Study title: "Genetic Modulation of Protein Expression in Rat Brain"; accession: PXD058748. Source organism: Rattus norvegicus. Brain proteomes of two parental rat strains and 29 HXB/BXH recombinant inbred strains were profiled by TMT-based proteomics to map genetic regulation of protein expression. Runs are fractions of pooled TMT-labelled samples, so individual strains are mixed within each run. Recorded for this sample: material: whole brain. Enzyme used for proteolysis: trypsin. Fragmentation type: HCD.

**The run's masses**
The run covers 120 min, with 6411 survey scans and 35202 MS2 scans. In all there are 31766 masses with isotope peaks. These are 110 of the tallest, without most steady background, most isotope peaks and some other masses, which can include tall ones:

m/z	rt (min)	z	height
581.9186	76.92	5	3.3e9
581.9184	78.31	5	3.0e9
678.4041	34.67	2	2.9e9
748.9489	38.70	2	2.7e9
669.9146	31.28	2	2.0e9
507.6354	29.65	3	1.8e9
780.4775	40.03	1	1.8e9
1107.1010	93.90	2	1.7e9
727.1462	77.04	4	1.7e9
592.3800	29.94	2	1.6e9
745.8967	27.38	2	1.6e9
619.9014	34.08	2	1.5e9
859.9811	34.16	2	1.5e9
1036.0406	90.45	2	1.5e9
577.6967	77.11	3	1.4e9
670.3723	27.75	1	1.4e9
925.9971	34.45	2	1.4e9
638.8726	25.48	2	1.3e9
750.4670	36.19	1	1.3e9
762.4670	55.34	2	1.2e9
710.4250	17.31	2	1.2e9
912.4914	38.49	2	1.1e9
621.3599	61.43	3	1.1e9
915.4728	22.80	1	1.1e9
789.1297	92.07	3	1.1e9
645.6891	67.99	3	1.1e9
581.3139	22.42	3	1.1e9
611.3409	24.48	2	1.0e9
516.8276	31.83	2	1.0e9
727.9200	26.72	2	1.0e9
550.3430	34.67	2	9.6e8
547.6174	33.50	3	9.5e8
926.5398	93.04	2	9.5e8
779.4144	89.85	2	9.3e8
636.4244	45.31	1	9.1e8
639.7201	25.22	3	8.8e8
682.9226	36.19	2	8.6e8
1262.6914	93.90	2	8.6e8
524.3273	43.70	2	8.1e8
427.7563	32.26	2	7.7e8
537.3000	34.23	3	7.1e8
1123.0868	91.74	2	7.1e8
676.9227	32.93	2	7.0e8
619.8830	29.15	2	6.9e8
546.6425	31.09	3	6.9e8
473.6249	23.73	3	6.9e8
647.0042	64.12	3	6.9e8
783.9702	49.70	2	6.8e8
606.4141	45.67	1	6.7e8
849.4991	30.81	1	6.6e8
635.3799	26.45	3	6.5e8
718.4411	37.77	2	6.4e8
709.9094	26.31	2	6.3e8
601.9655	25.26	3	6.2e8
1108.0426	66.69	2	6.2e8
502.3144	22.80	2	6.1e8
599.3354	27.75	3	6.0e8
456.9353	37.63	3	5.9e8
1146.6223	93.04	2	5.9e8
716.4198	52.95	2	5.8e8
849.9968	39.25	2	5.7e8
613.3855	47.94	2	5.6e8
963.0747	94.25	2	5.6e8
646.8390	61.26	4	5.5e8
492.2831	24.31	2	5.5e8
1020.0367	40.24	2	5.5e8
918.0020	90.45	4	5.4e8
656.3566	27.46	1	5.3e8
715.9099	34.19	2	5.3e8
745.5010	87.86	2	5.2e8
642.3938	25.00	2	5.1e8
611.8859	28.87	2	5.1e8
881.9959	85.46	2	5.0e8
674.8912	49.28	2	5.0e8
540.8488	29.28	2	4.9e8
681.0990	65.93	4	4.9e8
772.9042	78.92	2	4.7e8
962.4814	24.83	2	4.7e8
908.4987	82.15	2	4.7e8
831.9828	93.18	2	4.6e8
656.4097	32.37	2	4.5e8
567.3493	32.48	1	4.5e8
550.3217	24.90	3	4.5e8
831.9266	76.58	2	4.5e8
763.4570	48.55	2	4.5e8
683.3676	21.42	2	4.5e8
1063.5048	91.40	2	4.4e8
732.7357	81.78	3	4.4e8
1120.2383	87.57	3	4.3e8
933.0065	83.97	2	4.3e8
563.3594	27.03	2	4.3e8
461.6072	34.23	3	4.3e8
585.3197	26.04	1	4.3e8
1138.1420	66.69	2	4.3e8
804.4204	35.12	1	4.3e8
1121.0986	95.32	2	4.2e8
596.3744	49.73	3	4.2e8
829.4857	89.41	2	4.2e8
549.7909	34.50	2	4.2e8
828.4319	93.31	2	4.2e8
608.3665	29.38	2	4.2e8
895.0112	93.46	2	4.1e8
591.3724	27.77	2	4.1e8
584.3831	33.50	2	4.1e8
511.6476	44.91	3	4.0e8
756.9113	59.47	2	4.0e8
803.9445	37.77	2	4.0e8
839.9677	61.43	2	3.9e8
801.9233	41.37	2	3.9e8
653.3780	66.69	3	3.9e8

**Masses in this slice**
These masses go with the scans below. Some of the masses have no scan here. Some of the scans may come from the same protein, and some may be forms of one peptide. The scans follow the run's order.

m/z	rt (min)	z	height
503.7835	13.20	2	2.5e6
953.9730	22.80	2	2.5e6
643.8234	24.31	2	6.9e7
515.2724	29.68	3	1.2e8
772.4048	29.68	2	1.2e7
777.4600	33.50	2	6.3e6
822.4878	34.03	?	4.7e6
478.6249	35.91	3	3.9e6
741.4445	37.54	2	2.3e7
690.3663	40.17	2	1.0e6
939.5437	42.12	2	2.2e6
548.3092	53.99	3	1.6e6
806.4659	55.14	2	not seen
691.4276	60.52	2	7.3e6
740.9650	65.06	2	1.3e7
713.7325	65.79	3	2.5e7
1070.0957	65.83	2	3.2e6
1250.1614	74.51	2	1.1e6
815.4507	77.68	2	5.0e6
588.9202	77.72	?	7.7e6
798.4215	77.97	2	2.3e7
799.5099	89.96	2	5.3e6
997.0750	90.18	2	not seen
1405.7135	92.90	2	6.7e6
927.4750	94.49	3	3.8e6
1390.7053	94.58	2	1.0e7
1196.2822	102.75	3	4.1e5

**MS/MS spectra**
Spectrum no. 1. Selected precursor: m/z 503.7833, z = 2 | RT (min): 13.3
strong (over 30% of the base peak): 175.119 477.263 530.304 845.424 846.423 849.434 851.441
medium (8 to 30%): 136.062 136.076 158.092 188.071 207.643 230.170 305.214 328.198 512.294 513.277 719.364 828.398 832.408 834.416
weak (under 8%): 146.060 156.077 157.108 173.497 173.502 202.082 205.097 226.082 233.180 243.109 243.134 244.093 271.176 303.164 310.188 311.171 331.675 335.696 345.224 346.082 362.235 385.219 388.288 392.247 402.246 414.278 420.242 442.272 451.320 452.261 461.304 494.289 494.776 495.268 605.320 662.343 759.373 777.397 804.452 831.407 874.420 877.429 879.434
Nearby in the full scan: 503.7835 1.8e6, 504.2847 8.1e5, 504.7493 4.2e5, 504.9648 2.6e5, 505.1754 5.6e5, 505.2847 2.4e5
Putative IDs:
- (tmtpro)-GDQGGLR	secure
Source protein: Semaphorin-4D (Sema4d, A0A8I6G5Q1)
Fragment annotation: y1-H2O 157.108, y1-NH3 158.092, y1 175.119, internal-QGG 243.109, y2-NH3 271.176, whole tag 305.214, y3-NH3 328.198, y3 345.224, b1 362.235, y4-NH3 385.219, y4 402.246, b2 477.263, precursor-H2O 2+ 494.776, precursor-NH3 2+ 495.268, y5-NH3 513.277, y5 530.304, b3 605.320, b4 662.343, b5 719.364

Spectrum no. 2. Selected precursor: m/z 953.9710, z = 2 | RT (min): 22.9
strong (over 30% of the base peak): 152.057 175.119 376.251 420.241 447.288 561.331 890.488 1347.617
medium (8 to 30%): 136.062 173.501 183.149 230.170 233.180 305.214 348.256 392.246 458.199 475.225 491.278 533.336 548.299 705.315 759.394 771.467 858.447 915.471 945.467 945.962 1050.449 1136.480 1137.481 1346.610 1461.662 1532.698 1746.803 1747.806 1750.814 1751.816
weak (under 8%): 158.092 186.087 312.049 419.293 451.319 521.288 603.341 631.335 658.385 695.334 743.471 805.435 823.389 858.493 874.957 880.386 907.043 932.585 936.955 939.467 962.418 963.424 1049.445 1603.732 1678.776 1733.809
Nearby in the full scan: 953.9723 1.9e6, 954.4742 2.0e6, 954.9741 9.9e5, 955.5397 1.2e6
Putative IDs:
- (tmtpro)-AANPISSQETENADR	secure
Source protein: Transient receptor potential cation channel subfamily M member 3 (Trpm3, A0A8I6ALW5)
Fragment annotation: y1-NH3 158.092, y1 175.119, whole tag 305.214, a1 348.256, b1 376.251, a2 419.293, b2 447.288, y4-NH3 458.199, y4 475.225, a3 533.336, b3 561.331, b4 658.385, y6 705.315, a5 743.471, b5 771.467, b6 858.493, precursor-NH3 2+ 945.467, y8 962.418, y8 isotope 963.424, y9 1049.445, y10 1136.480, y10 isotope 1137.481, y12 1346.610

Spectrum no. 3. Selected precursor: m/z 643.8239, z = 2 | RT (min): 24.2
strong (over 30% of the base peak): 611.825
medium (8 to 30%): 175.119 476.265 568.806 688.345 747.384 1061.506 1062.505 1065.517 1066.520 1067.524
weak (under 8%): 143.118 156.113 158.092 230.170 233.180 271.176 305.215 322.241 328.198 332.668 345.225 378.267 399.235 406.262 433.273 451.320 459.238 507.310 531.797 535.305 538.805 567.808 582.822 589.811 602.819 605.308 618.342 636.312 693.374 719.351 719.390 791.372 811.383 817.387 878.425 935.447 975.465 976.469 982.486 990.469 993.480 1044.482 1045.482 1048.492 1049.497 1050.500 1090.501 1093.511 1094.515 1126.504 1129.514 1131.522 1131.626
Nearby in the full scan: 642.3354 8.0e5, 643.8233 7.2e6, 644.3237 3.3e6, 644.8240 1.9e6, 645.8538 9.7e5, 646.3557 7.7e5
Putative IDs:
- (tmtpro)-TEM(ox)EMGLR	secure
Source protein: Hexokinase-1 (Hk1, P05708)
Fragment annotation: y1-NH3 158.092, y1 175.119, y2-NH3 271.176, whole tag 305.215, y3-NH3 328.198, y3 345.225, a1 378.267, b1 406.262, y4-NH3 459.238, y4 476.265, a2 507.310, b2 535.305, y5 605.308, precursor-CH4SO 2+ 611.825, b3-CH4SO 618.342, y6-CH4SO 688.345, b4-CH4SO 747.384, b4 811.383, y7-CH4SO 817.387, b5-CH4SO 878.425, b6-CH4SO 935.447, b7-H2O 1094.515

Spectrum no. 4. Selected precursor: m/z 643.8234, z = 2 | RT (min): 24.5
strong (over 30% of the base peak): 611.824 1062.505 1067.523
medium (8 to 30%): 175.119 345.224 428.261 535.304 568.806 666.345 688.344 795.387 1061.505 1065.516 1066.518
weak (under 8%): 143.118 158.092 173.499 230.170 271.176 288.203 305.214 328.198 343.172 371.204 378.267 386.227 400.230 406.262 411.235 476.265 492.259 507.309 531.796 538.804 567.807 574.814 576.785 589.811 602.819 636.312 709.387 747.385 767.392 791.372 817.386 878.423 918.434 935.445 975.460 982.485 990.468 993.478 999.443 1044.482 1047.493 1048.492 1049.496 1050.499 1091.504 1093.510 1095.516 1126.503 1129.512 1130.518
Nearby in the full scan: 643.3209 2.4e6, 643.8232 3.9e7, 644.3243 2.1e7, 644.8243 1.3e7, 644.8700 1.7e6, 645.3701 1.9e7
The same precursor as scan 3 and at about the same time. A modification may sit on another residue here, which would move the fragments between the two sites. Recurring here: that scan's b1, b2, y1 and y3.
Putative IDs:
- (tmtpro)-TEMEM(ox)GLR	secure
Source protein: Hexokinase-1 (Hk1, P05708)
Fragment annotation: y1-NH3 158.092, y1 175.119, y2-NH3 271.176, y2 288.203, whole tag 305.214, y3-NH3 328.198, y3 345.224, a1 378.267, b1 406.262, y4-CH4SO 428.261, y4 492.259, a2 507.309, b2 535.304, precursor-CH4SO 2+ 611.824, b3 666.345, y6-CH4SO 688.344, a4 767.392, b4 795.387, y7-CH4SO 817.386, b5-CH4SO 878.423, b6-CH4SO 935.445, b6 999.443

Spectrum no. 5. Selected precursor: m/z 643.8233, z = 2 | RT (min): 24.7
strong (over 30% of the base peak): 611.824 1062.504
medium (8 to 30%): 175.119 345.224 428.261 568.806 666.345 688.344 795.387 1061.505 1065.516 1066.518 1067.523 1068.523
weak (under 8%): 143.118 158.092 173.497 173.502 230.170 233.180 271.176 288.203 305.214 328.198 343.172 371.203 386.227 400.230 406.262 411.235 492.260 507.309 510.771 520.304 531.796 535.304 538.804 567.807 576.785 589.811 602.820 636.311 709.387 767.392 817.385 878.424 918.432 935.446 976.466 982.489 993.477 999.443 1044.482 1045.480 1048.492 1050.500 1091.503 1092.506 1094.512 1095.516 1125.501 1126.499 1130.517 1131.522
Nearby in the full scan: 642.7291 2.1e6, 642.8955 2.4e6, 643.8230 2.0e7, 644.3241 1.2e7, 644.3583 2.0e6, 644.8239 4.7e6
Same precursor as scan 4 and at about the same time. Shared peaks include that scan's b2, b3, b4, b6, y1, y2, y3 and y4.
Putative IDs:
- (tmtpro)-TEMEM(ox)GLR	secure
Source protein: Hexokinase-1 (Hk1, P05708)
Fragment annotation: y1-NH3 158.092, y1 175.119, y2-NH3 271.176, y2 288.203, whole tag 305.214, y3-NH3 328.198, y3 345.224, b1 406.262, y4-CH4SO 428.261, y4 492.260, a2 507.309, b2 535.304, precursor-CH4SO 2+ 611.824, b3 666.345, y6-CH4SO 688.344, a4 767.392, b4 795.387, y7-CH4SO 817.385, b5-CH4SO 878.424, b6-CH4SO 935.446, b6 999.443, b7-H2O 1094.512, b7-H2O isotope 1095.516

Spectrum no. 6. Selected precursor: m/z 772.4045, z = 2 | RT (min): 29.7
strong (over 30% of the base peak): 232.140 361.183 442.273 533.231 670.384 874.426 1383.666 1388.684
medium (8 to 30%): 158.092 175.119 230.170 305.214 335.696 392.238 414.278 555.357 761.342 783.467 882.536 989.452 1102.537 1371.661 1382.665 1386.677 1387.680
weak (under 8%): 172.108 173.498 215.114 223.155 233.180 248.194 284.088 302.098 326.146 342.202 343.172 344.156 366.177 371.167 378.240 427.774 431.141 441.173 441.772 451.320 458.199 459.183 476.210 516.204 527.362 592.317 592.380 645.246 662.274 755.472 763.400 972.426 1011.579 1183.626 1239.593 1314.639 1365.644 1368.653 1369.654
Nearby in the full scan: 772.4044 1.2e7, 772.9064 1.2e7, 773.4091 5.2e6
Putative IDs:
- (tmtpro)-HIDLVEGDEGR	secure
Source protein: Hexokinase-1 (Hk1, P05708)
Fragment annotation: y1-NH3 158.092, y1 175.119, y2-NH3 215.114, y2 232.140, internal-EGD-H2O 284.088, internal-EGD 302.098, whole tag 305.214, internal-IDL 342.202, y3-H2O 343.172, y3-NH3 344.156, y3 361.183, a1 414.278, internal-EGDE 431.141, b5 2+ 441.772, b1 442.273, y4-H2O 458.199, y4-NH3 459.183, y4 476.210, y5-NH3 516.204, a2 527.362, y5 533.231, b2 555.357, b8 2+ 592.317, y6-NH3 645.246, y6 662.274, b3 670.384, a4 755.472, y7 761.342, precursor-H2O 2+ 763.400, b4 783.467, y8 874.426, b5 882.536, y9-NH3 972.426, y9 989.452, b6 1011.579, y10 1102.537, b8 1183.626

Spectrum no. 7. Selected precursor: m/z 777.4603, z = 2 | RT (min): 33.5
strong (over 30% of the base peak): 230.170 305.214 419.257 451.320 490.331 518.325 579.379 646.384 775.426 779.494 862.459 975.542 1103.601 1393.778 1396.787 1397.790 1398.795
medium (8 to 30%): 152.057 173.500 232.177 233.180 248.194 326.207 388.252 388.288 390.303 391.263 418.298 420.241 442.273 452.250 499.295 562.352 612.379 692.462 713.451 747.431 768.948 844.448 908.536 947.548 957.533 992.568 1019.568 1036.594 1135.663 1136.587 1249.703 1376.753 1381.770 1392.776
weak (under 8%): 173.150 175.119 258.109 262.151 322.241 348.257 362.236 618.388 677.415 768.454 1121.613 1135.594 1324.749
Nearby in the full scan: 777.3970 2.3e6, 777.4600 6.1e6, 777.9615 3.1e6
Putative IDs:
- (tmtpro)-NVQESLQK(tmtpro)	secure
Source protein: Rho-associated protein kinase 1 (Rock1, Q63644)
Fragment annotation: internal-QE 258.109, whole tag 305.214, a1 391.263, b1 419.257, y1 451.320, a2 490.331, b2 518.325, y2-NH3 562.352, y2 579.379, a3 618.388, b3 646.384, y3 692.462, a4 747.431, precursor-H2O 2+ 768.454, precursor-NH3 2+ 768.948, b4 775.426, y4 779.494, b5-H2O 844.448, b5 862.459, y5 908.536, a6 947.548, b6-H2O 957.533, b6 975.542, y6-NH3 1019.568, y6 1036.594, b7 1103.601, y7 1135.663

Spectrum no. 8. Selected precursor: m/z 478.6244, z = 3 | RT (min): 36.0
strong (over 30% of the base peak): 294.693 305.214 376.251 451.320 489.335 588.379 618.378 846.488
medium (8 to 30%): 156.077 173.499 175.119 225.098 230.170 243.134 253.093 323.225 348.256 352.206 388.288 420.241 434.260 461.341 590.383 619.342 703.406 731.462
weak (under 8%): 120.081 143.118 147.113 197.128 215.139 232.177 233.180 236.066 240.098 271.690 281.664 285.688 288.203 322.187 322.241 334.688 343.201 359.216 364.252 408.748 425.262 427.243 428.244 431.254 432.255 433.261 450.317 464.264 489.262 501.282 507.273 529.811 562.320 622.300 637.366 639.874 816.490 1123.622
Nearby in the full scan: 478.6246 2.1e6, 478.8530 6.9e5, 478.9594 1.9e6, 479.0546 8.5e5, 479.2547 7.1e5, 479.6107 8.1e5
Putative IDs:
- (tmtpro)-ALELDHK(tmtpro)	secure
Source protein: DnaJ homolog subfamily C member 7 (Dnajc7, A0A0G2K435)
Fragment annotation: internal-LE-CO 215.139, internal-DH-CO 225.098, internal-LE 243.134, internal-DH 253.093, y2 2+ 294.693, whole tag 305.214, y3-H2O 2+ 343.201, a1 348.256, y3 2+ 352.206, b1 376.251, y4 2+ 408.748, y1 451.320, a2 461.341, y5-H2O 2+ 464.264, b2 489.335, y6 2+ 529.811, y2 588.379, a3 590.383, b3 618.378, y3 703.406, b4 731.462, y4 816.490, b5 846.488

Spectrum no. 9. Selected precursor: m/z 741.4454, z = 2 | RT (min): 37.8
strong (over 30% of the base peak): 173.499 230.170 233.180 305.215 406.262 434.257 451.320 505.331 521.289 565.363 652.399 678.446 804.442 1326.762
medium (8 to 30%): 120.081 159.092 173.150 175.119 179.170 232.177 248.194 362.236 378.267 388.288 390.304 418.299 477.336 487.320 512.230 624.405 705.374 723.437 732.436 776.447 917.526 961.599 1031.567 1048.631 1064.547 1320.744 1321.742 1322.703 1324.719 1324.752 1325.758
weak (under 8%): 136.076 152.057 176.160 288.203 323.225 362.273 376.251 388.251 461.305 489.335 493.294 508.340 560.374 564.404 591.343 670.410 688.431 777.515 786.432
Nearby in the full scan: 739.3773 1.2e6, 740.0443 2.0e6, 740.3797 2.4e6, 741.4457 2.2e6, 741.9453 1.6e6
Putative IDs:
- (tmtpro)-ESPSVLNK(tmtpro)	secure
Source protein: Potassium/sodium hyperpolarization-activated cyclic nucleotide-gated channel 1 (Hcn1, Q9JKB0)
Fragment annotation: whole tag 305.215, a1 406.262, b1 434.257, y1 451.320, a2 493.294, b2 521.289, y2 565.363, y3 678.446, b4 705.374, precursor-H2O 2+ 732.436, a5 776.447, y4 777.515, b5-H2O 786.432, b5 804.442, b6 917.526, y6 961.599, b7 1031.567, y7 1048.631

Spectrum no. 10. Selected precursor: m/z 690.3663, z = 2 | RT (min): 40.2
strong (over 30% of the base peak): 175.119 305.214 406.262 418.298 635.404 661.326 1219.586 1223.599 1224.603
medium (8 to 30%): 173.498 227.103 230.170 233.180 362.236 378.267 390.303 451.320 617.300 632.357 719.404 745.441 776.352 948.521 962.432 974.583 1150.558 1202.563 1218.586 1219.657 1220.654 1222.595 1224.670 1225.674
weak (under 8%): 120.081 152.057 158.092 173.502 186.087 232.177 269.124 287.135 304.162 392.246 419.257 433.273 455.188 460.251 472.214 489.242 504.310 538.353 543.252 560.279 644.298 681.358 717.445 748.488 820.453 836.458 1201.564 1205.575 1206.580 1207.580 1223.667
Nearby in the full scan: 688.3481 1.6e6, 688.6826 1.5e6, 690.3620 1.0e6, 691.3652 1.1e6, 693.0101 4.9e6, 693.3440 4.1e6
Putative IDs:
- (tmtpro)-IWDTAGQER	favoured
- (tmtpro)-LWDTAGQER	outside chance
These differ only by I and L, which have the same mass.
Source protein: Ras-related protein Rab-1B (Rab1b, P10536) (or a close relative)
Fragment annotation under the best match: y1-NH3 158.092, y1 175.119, y2-NH3 287.135, y2 304.162, whole tag 305.214, a1 390.303, b1 418.298, y4-NH3 472.214, y4 489.242, y5-NH3 543.252, y5 560.279, y6-NH3 644.298, y6 661.326, precursor-H2O 2+ 681.358, b3 719.404, y7 776.352, b4 820.453, y8 962.432

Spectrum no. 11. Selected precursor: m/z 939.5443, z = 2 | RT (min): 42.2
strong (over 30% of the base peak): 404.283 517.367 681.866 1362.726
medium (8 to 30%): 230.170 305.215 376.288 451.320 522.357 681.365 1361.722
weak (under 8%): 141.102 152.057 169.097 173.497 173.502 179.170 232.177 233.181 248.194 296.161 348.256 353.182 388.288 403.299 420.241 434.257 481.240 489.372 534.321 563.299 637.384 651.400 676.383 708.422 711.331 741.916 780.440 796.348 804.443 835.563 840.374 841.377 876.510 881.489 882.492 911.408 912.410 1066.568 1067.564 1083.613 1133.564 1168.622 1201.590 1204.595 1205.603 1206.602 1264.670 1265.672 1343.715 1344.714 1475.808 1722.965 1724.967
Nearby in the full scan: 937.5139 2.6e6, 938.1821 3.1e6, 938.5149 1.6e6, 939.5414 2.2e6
Putative IDs:
- (tmtpro)-VIPPTGQTEEAK(tmtpro)	secure
Source protein: Hypoxia up-regulated protein 1 (Hyou1, A0A8J8XLC6)
Fragment annotation: internal-PPT 296.161, whole tag 305.215, internal-PPTG 353.182, a1 376.288, b1 404.283, y1 451.320, internal-PPTGQ 481.240, a2 489.372, b2 517.367, y2 522.357, y3 651.400, y10 2+ 681.365, y4 780.440, y5 881.489, y5 isotope 882.492, y7 1066.568, y7 isotope 1067.564, y9 1264.670, y10-H2O 1343.715, y10 1361.722

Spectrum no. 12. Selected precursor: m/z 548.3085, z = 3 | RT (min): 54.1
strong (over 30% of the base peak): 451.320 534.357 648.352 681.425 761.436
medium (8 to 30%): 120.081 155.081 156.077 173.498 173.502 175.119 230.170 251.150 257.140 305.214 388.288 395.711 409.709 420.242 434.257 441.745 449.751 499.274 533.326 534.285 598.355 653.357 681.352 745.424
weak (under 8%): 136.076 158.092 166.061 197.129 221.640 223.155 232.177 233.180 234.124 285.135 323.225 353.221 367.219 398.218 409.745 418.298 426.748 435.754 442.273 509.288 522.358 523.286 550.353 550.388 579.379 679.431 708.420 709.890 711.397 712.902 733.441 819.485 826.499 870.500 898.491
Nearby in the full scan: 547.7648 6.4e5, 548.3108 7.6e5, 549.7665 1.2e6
Putative IDs:
- (tmtpro)-EVDLHFM(ox)K(tmtpro)	secure
Source protein: Sodium-driven chloride bicarbonate exchanger (Slc4a10, Q80ZA5)
Fragment annotation: imm F 120.081, whole tag 305.214, internal-LHF 398.218, y4-CH4SO 2+ 409.745, b1 434.257, y4 2+ 441.745, b5 2+ 449.751, y1 451.320, b6 2+ 523.286, b2 533.326, y2-CH4SO 534.357, y2 598.355, b3 648.352, y3-CH4SO 681.425, a4 733.441, y3 745.424, b4 761.436, a5 870.500, b5 898.491

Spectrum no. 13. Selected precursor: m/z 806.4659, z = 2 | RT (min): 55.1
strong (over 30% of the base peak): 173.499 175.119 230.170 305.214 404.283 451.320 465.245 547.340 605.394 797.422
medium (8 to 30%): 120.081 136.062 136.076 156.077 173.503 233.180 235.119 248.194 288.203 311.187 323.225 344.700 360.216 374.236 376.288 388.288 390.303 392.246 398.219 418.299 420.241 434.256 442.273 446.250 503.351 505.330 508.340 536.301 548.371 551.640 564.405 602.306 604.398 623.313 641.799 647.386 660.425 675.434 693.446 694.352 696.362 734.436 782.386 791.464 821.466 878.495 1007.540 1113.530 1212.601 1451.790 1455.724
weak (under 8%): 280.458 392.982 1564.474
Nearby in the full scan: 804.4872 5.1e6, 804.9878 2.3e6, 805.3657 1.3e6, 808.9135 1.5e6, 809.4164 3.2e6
Putative IDs:
- (tmtpro)-EILMSEPGK(tmtpro)	secure
Source protein: Transient receptor potential cation channel subfamily M member 3 (Trpm3, A0A8I6ALW5)
Fragment annotation: whole tag 305.214, b1 434.256, y1 451.320, y2 508.340, b2 547.340, y3 605.394, b3 660.425, y4 734.436, b4 791.464, y5 821.466, b5 878.495, b6 1007.540

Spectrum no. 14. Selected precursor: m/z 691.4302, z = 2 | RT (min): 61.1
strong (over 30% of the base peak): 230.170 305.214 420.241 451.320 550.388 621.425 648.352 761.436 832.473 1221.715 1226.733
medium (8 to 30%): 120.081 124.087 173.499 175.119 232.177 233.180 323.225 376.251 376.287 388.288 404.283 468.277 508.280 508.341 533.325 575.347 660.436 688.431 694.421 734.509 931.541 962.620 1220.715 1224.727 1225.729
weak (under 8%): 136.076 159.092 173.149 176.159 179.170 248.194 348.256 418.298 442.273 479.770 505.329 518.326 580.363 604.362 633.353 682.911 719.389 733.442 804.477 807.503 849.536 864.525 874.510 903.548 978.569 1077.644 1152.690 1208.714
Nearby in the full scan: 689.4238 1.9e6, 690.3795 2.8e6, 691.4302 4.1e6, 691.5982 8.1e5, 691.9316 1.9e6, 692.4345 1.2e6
Putative IDs:
- (tmtpro)-DLDLAVK(tmtpro)	probable
Source protein: Tetratricopeptide repeat protein 38 (Ttc38, D4ACL2)
Fragment annotation: whole tag 305.214, b1 420.241, y1 451.320, a2 505.329, b2 533.325, y2 550.388, y3 621.425, b3 648.352, precursor-NH3 2+ 682.911, a4 733.442, y4 734.509, b4 761.436, a5 804.477, b5 832.473, y5 849.536, a6 903.548, b6 931.541, y6 962.620

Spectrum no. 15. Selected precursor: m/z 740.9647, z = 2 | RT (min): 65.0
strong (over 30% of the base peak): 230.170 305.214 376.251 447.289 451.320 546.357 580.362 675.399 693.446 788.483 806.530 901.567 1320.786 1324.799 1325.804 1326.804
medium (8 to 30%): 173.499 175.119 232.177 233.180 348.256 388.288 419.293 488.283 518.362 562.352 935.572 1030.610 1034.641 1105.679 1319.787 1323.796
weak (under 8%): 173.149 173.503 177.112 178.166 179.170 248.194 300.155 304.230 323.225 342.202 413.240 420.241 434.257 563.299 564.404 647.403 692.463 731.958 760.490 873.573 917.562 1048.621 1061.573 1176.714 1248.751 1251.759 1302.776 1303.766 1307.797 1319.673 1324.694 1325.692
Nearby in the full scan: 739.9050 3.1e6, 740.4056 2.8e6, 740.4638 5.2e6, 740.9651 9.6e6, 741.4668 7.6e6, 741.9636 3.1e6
Putative IDs:
- (tmtpro)-AAVELIEK(tmtpro)	secure
Source protein: Monofunctional C1-tetrahydrofolate synthase, mitochondrial (Mthfd1l, B2GUZ3)
Fragment annotation: internal-AVE 300.155, whole tag 305.214, internal-VEL 342.202, a1 348.256, b1 376.251, internal-AVEL 413.240, a2 419.293, b2 447.289, y1 451.320, a3 518.362, b3 546.357, y2-H2O 562.352, y2 580.362, a4 647.403, b4 675.399, y3 693.446, precursor-H2O 2+ 731.958, a5 760.490, b5 788.483, y4 806.530, a6 873.573, b6 901.567, y5-H2O 917.562, y5 935.572, b7 1030.610, y6 1034.641, y7 1105.679

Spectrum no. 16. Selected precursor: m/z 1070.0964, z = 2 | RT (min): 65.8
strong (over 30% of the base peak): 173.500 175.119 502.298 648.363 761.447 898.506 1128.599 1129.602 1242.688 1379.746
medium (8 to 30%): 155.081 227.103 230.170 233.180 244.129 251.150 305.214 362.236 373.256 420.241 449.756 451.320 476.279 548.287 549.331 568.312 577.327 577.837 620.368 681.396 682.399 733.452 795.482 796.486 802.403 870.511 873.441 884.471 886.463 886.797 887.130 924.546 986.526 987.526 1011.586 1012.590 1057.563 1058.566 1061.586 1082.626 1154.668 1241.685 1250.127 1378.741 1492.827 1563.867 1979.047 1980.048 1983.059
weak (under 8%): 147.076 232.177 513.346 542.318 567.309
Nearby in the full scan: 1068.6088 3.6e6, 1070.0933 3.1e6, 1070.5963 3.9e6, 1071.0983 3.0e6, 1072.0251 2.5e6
Putative IDs:
- (tmtpro)-GNTALHIAALAGQDEVVR	secure
Source protein: Ankyrin 1 (Ank1, A0A8I5ZJ94)
Fragment annotation: y1 175.119, internal-LH 251.150, whole tag 305.214, b1 362.236, y3 373.256, b2 476.279, y4 502.298, a3 549.331, b3 577.327, a4 620.368, b4 648.363, a5 733.452, b5 761.447, y7 802.403, a6 870.511, y8 873.441, b6 898.506, y9 986.526, b7 1011.586, y10 1057.563, y10 isotope 1058.566, precursor-NH3 2+ 1061.586, b8 1082.626, y11 1128.599, y11 isotope 1129.602, y12 1241.685, y13 1378.741

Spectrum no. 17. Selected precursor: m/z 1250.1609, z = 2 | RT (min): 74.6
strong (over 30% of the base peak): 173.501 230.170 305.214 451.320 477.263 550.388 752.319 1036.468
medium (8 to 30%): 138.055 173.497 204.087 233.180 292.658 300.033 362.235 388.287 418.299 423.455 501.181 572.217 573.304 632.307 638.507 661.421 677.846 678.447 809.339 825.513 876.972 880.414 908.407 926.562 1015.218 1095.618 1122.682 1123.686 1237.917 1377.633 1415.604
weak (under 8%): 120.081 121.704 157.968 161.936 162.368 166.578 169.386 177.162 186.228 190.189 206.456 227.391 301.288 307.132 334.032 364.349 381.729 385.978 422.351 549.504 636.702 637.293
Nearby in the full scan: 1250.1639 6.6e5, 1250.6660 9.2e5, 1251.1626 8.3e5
Putative IDs:
- (tmtpro)-GDC(cam)DGVQINNPVTFQVK(tmtpro)	secure
Source protein: Integrin beta (Itgb2, A0A9K3Y824)
Fragment annotation: imm F 120.081, whole tag 305.214, b1 362.235, y1 451.320, b2 477.263, y2 550.388, internal-PVTFQ 573.304, b3 637.293, y3-NH3 661.421, y3 678.447, b4 752.319, b5 809.339, y4 825.513, a6 880.414, b6 908.407, y5 926.562, b7 1036.468, y7 1122.682, y7 isotope 1123.686, b10 1377.633

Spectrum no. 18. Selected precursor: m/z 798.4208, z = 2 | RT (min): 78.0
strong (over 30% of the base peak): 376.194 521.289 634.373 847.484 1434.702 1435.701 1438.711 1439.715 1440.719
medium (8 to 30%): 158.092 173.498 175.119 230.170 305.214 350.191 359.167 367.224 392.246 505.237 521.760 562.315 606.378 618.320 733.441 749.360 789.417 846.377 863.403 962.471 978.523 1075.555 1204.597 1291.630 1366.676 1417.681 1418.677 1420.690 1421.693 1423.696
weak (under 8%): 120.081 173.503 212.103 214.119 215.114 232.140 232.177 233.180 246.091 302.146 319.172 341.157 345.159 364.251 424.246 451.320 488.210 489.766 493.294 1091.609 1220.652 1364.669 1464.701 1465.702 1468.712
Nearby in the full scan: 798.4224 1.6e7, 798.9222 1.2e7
Putative IDs:
- (tmtpro)-SEIVNMLEGSGR	secure
Source protein: Ankyrin 1 (Ank1, A0A8I5ZJ94)
Fragment annotation: y1-NH3 158.092, y1 175.119, internal-VN 214.119, y2-NH3 215.114, y2 232.140, internal-NM 246.091, y3-NH3 302.146, whole tag 305.214, y3 319.172, internal-VNM 345.159, y4-NH3 359.167, a1 364.251, y4 376.194, b1 392.246, y5-NH3 488.210, a2 493.294, y5 505.237, b2 521.289, a3 606.378, y6 618.320, b3 634.373, b4 733.441, y7 749.360, precursor-H2O 2+ 789.417, y8-NH3 846.377, b5 847.484, y8 863.403, y9 962.471, b6 978.523, y10 1075.555, b7 1091.609, y11 1204.597, b8 1220.652

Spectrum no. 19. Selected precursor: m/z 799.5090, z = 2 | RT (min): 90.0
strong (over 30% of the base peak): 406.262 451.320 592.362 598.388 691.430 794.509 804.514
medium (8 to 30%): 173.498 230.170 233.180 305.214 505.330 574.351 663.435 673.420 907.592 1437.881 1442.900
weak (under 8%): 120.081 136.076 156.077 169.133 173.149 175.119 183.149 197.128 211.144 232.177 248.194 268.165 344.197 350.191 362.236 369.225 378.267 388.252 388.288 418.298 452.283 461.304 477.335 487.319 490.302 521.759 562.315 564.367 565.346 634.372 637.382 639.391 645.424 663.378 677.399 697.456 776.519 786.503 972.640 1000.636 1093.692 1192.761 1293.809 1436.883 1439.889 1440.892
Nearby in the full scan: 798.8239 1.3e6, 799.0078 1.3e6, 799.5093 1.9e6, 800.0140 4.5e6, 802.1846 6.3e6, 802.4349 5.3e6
Putative IDs:
- (tmtpro)-TVSVLPVFK(tmtpro)	secure
Source protein: NHL repeat containing 2 (Nhlrc2, A0ABK0M4I3)
Fragment annotation: imm F 120.081, internal-PV-CO 169.133, internal-LP-CO 183.149, internal-PV 197.128, internal-LP 211.144, whole tag 305.214, internal-PVF 344.197, a1 378.267, b1 406.262, y1 451.320, a2 477.335, b2-H2O 487.319, b2 505.330, a3 564.367, b3-H2O 574.351, b3 592.362, y2 598.388, a4 663.435, b4-H2O 673.420, b4 691.430, y3 697.456, a5 776.519, b5-H2O 786.503, y4 794.509, b5 804.514, y5 907.592, a7 972.640, b7 1000.636, y7 1093.692, y8 1192.761

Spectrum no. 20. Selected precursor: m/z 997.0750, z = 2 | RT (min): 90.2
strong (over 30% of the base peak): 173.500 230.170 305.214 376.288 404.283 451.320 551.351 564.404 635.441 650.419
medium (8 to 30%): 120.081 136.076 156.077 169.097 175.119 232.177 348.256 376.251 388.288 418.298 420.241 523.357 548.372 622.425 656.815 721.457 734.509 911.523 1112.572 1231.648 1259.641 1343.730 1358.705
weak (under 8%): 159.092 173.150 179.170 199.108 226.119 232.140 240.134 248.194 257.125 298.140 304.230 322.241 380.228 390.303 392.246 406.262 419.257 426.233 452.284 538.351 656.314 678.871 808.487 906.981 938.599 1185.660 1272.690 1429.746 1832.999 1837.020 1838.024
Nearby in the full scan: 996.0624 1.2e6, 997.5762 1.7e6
Putative IDs:
- (tmtpro)-VFVASC(cam)SGFVAIK(tmtpro)	secure
Source protein: SH3 domain binding glutamate-rich protein like 2 (Sh3bgrl2, A0ABK0LV52)
Fragment annotation: imm F 120.081, whole tag 305.214, a1 376.288, b1 404.283, y1 451.320, a2 523.357, b2 551.351, y2 564.404, a3 622.425, y3 635.441, b3 650.419, b4 721.457, y4 734.509, b5 808.487, y6 938.599, b8 1112.572, y8 1185.660, a9 1231.648, b9 1259.641, y9 1272.690, y10 1343.730, b10 1358.705, b11 1429.746

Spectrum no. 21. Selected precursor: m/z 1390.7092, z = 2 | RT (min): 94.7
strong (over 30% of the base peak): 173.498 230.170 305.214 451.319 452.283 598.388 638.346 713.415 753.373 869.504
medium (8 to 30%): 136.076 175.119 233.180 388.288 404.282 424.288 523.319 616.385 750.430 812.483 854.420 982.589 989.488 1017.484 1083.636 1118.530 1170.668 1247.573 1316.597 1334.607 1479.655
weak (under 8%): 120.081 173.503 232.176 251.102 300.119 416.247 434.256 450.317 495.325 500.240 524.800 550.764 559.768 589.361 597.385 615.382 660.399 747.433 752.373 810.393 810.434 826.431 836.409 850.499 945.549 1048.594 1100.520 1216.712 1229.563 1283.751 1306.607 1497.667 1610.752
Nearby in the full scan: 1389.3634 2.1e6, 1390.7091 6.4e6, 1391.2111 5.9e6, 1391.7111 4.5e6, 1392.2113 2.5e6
Putative IDs:
- (tmtpro)-FADDTYTESYISTIGVDFK(tmtpro)	secure
Source protein: Ras-related protein Rab-1B (Rab1b, P10536) (or a close relative)
Fragment annotation: imm F 120.081, imm Y 136.076, internal-SY 251.102, whole tag 305.214, a1 424.288, y1 451.319, b1 452.283, a2 495.325, b2 523.319, y2 598.388, b3 638.346, y3 713.415, b4 753.373, y4 812.483, a5 826.431, b5-H2O 836.409, b5 854.420, y5 869.504, y6 982.589, a6 989.488, b6 1017.484, y7 1083.636, b7-H2O 1100.520, b7 1118.530, y8 1170.668, b8-H2O 1229.563, b8 1247.573, y9 1283.751, a9 1306.607, b9-H2O 1316.597, b9 1334.607, b10-H2O 1479.655, b10 1497.667, b11 1610.752

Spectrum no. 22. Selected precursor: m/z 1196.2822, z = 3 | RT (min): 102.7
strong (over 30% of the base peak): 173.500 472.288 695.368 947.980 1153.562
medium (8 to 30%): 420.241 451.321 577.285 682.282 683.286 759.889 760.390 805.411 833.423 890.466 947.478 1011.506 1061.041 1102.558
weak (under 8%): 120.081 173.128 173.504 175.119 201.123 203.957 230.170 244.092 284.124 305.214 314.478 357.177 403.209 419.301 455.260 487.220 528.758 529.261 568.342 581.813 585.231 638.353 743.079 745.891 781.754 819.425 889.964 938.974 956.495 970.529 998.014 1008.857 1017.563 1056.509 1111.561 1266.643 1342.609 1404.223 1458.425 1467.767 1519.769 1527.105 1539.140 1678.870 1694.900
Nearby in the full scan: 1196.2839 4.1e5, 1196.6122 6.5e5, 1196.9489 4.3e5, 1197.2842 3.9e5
Putative IDs:
- (tmtpro)-DRNDLVSGIDEFLDQVTVLPPGEWDPSIR	secure
Source protein: Sodium-driven chloride bicarbonate exchanger (Slc4a10, Q80ZA5)
Fragment annotation: imm F 120.081, internal-VT-CO 173.128, y1 175.119, internal-VT 201.123, internal-DQ 244.092, internal-PGE 284.124, whole tag 305.214, internal-LDQ 357.177, b4 2+ 403.209, b1 420.241, y4-NH3 455.260, y4 472.288, y9 2+ 528.758, y10 2+ 577.285, internal-PGEWD 585.231, internal-PPGEWD 682.282, b10 2+ 695.368, b11 2+ 759.889, b11 2+ isotope 760.390, b4 805.411, b12 2+ 833.423, b13 2+ 889.964, b14-NH3 2+ 938.974, b14 2+ 947.478, b14 2+ isotope 947.980, b15 2+ 1011.506, b6 1017.563, y9 1056.509, b16 2+ 1061.041, b17-H2O 2+ 1102.558, b17 2+ 1111.561, y10 1153.562, y11 1266.643

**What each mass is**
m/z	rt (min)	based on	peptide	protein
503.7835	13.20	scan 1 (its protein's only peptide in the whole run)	(tmtpro)-GDQGGLR	Sema4d (rests on one peptide)
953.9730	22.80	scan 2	(tmtpro)-AANPISSQETENADR	Trpm3
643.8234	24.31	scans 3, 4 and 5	(tmtpro)-TEM(ox)EMGLR	Hk1
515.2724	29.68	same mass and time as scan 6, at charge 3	(tmtpro)-HIDLVEGDEGR	Hk1
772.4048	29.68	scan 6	(tmtpro)-HIDLVEGDEGR	Hk1
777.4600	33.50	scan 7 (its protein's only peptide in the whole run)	(tmtpro)-NVQESLQK(tmtpro)	Rock1 (rests on one peptide)
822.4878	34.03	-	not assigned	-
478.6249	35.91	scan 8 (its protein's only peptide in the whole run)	(tmtpro)-ALELDHK(tmtpro)	Dnajc7 (rests on one peptide)
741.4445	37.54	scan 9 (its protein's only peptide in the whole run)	(tmtpro)-ESPSVLNK(tmtpro)	Hcn1 (rests on one peptide)
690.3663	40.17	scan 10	(tmtpro)-IWDTAGQER (I or L uncertain)	Rab1b (or a close relative)
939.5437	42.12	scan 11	(tmtpro)-VIPPTGQTEEAK(tmtpro)	Hyou1
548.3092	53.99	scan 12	(tmtpro)-EVDLHFM(ox)K(tmtpro)	Slc4a10
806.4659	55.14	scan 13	(tmtpro)-EILMSEPGK(tmtpro)	Trpm3
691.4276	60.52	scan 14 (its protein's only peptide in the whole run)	(tmtpro)-DLDLAVK(tmtpro)	Ttc38 (rests on one peptide)
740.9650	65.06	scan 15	(tmtpro)-AAVELIEK(tmtpro)	Mthfd1l
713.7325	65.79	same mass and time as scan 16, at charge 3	(tmtpro)-GNTALHIAALAGQDEVVR	Ank1
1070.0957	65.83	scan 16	(tmtpro)-GNTALHIAALAGQDEVVR	Ank1
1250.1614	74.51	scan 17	(tmtpro)-GDC(cam)DGVQINNPVTFQVK(tmtpro)	Itgb2
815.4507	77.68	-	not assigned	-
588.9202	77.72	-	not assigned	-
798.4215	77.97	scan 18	(tmtpro)-SEIVNMLEGSGR	Ank1
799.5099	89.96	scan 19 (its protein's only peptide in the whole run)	(tmtpro)-TVSVLPVFK(tmtpro)	Nhlrc2 (rests on one peptide)
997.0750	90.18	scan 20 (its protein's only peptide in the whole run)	(tmtpro)-VFVASC(cam)SGFVAIK(tmtpro)	Sh3bgrl2 (rests on one peptide)
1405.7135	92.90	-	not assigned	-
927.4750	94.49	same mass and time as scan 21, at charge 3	(tmtpro)-FADDTYTESYISTIGVDFK(tmtpro)	Rab1b (or a close relative)
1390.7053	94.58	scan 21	(tmtpro)-FADDTYTESYISTIGVDFK(tmtpro)	Rab1b (or a close relative)
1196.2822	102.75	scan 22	(tmtpro)-DRNDLVSGIDEFLDQVTVLPPGEWDPSIR	Slc4a10

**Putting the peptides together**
- Scans 2 and 13: 2 peptides of Transient receptor potential cation channel subfamily M member 3 (Trpm3, A0A8I6ALW5). These scans cover residues 957-965 and 1644-1658 of its 1744 residues.
- Scans 3, 4, 5 and 6: 2 peptides of Hexokinase-1 (Hk1, P05708). These scans cover residues 244-254 and 493-500 of its 918 residues.
- Scans 10 and 21: 2 peptides of Ras-related protein Rab-1B (Rab1b, P10536). These scans cover residues 28-46 and 61-69 of its 201 residues. Each could also come from a close relative.
- Scans 12 and 22: 2 peptides of Sodium-driven chloride bicarbonate exchanger (Slc4a10, Q80ZA5). These scans cover residues 315-322 and 408-436 of its 1117 residues.
- Scans 16 and 18: 2 peptides of Ankyrin 1 (Ank1, A0A8I5ZJ94). These scans cover residues 111-128 and 1518-1529 of its 1908 residues.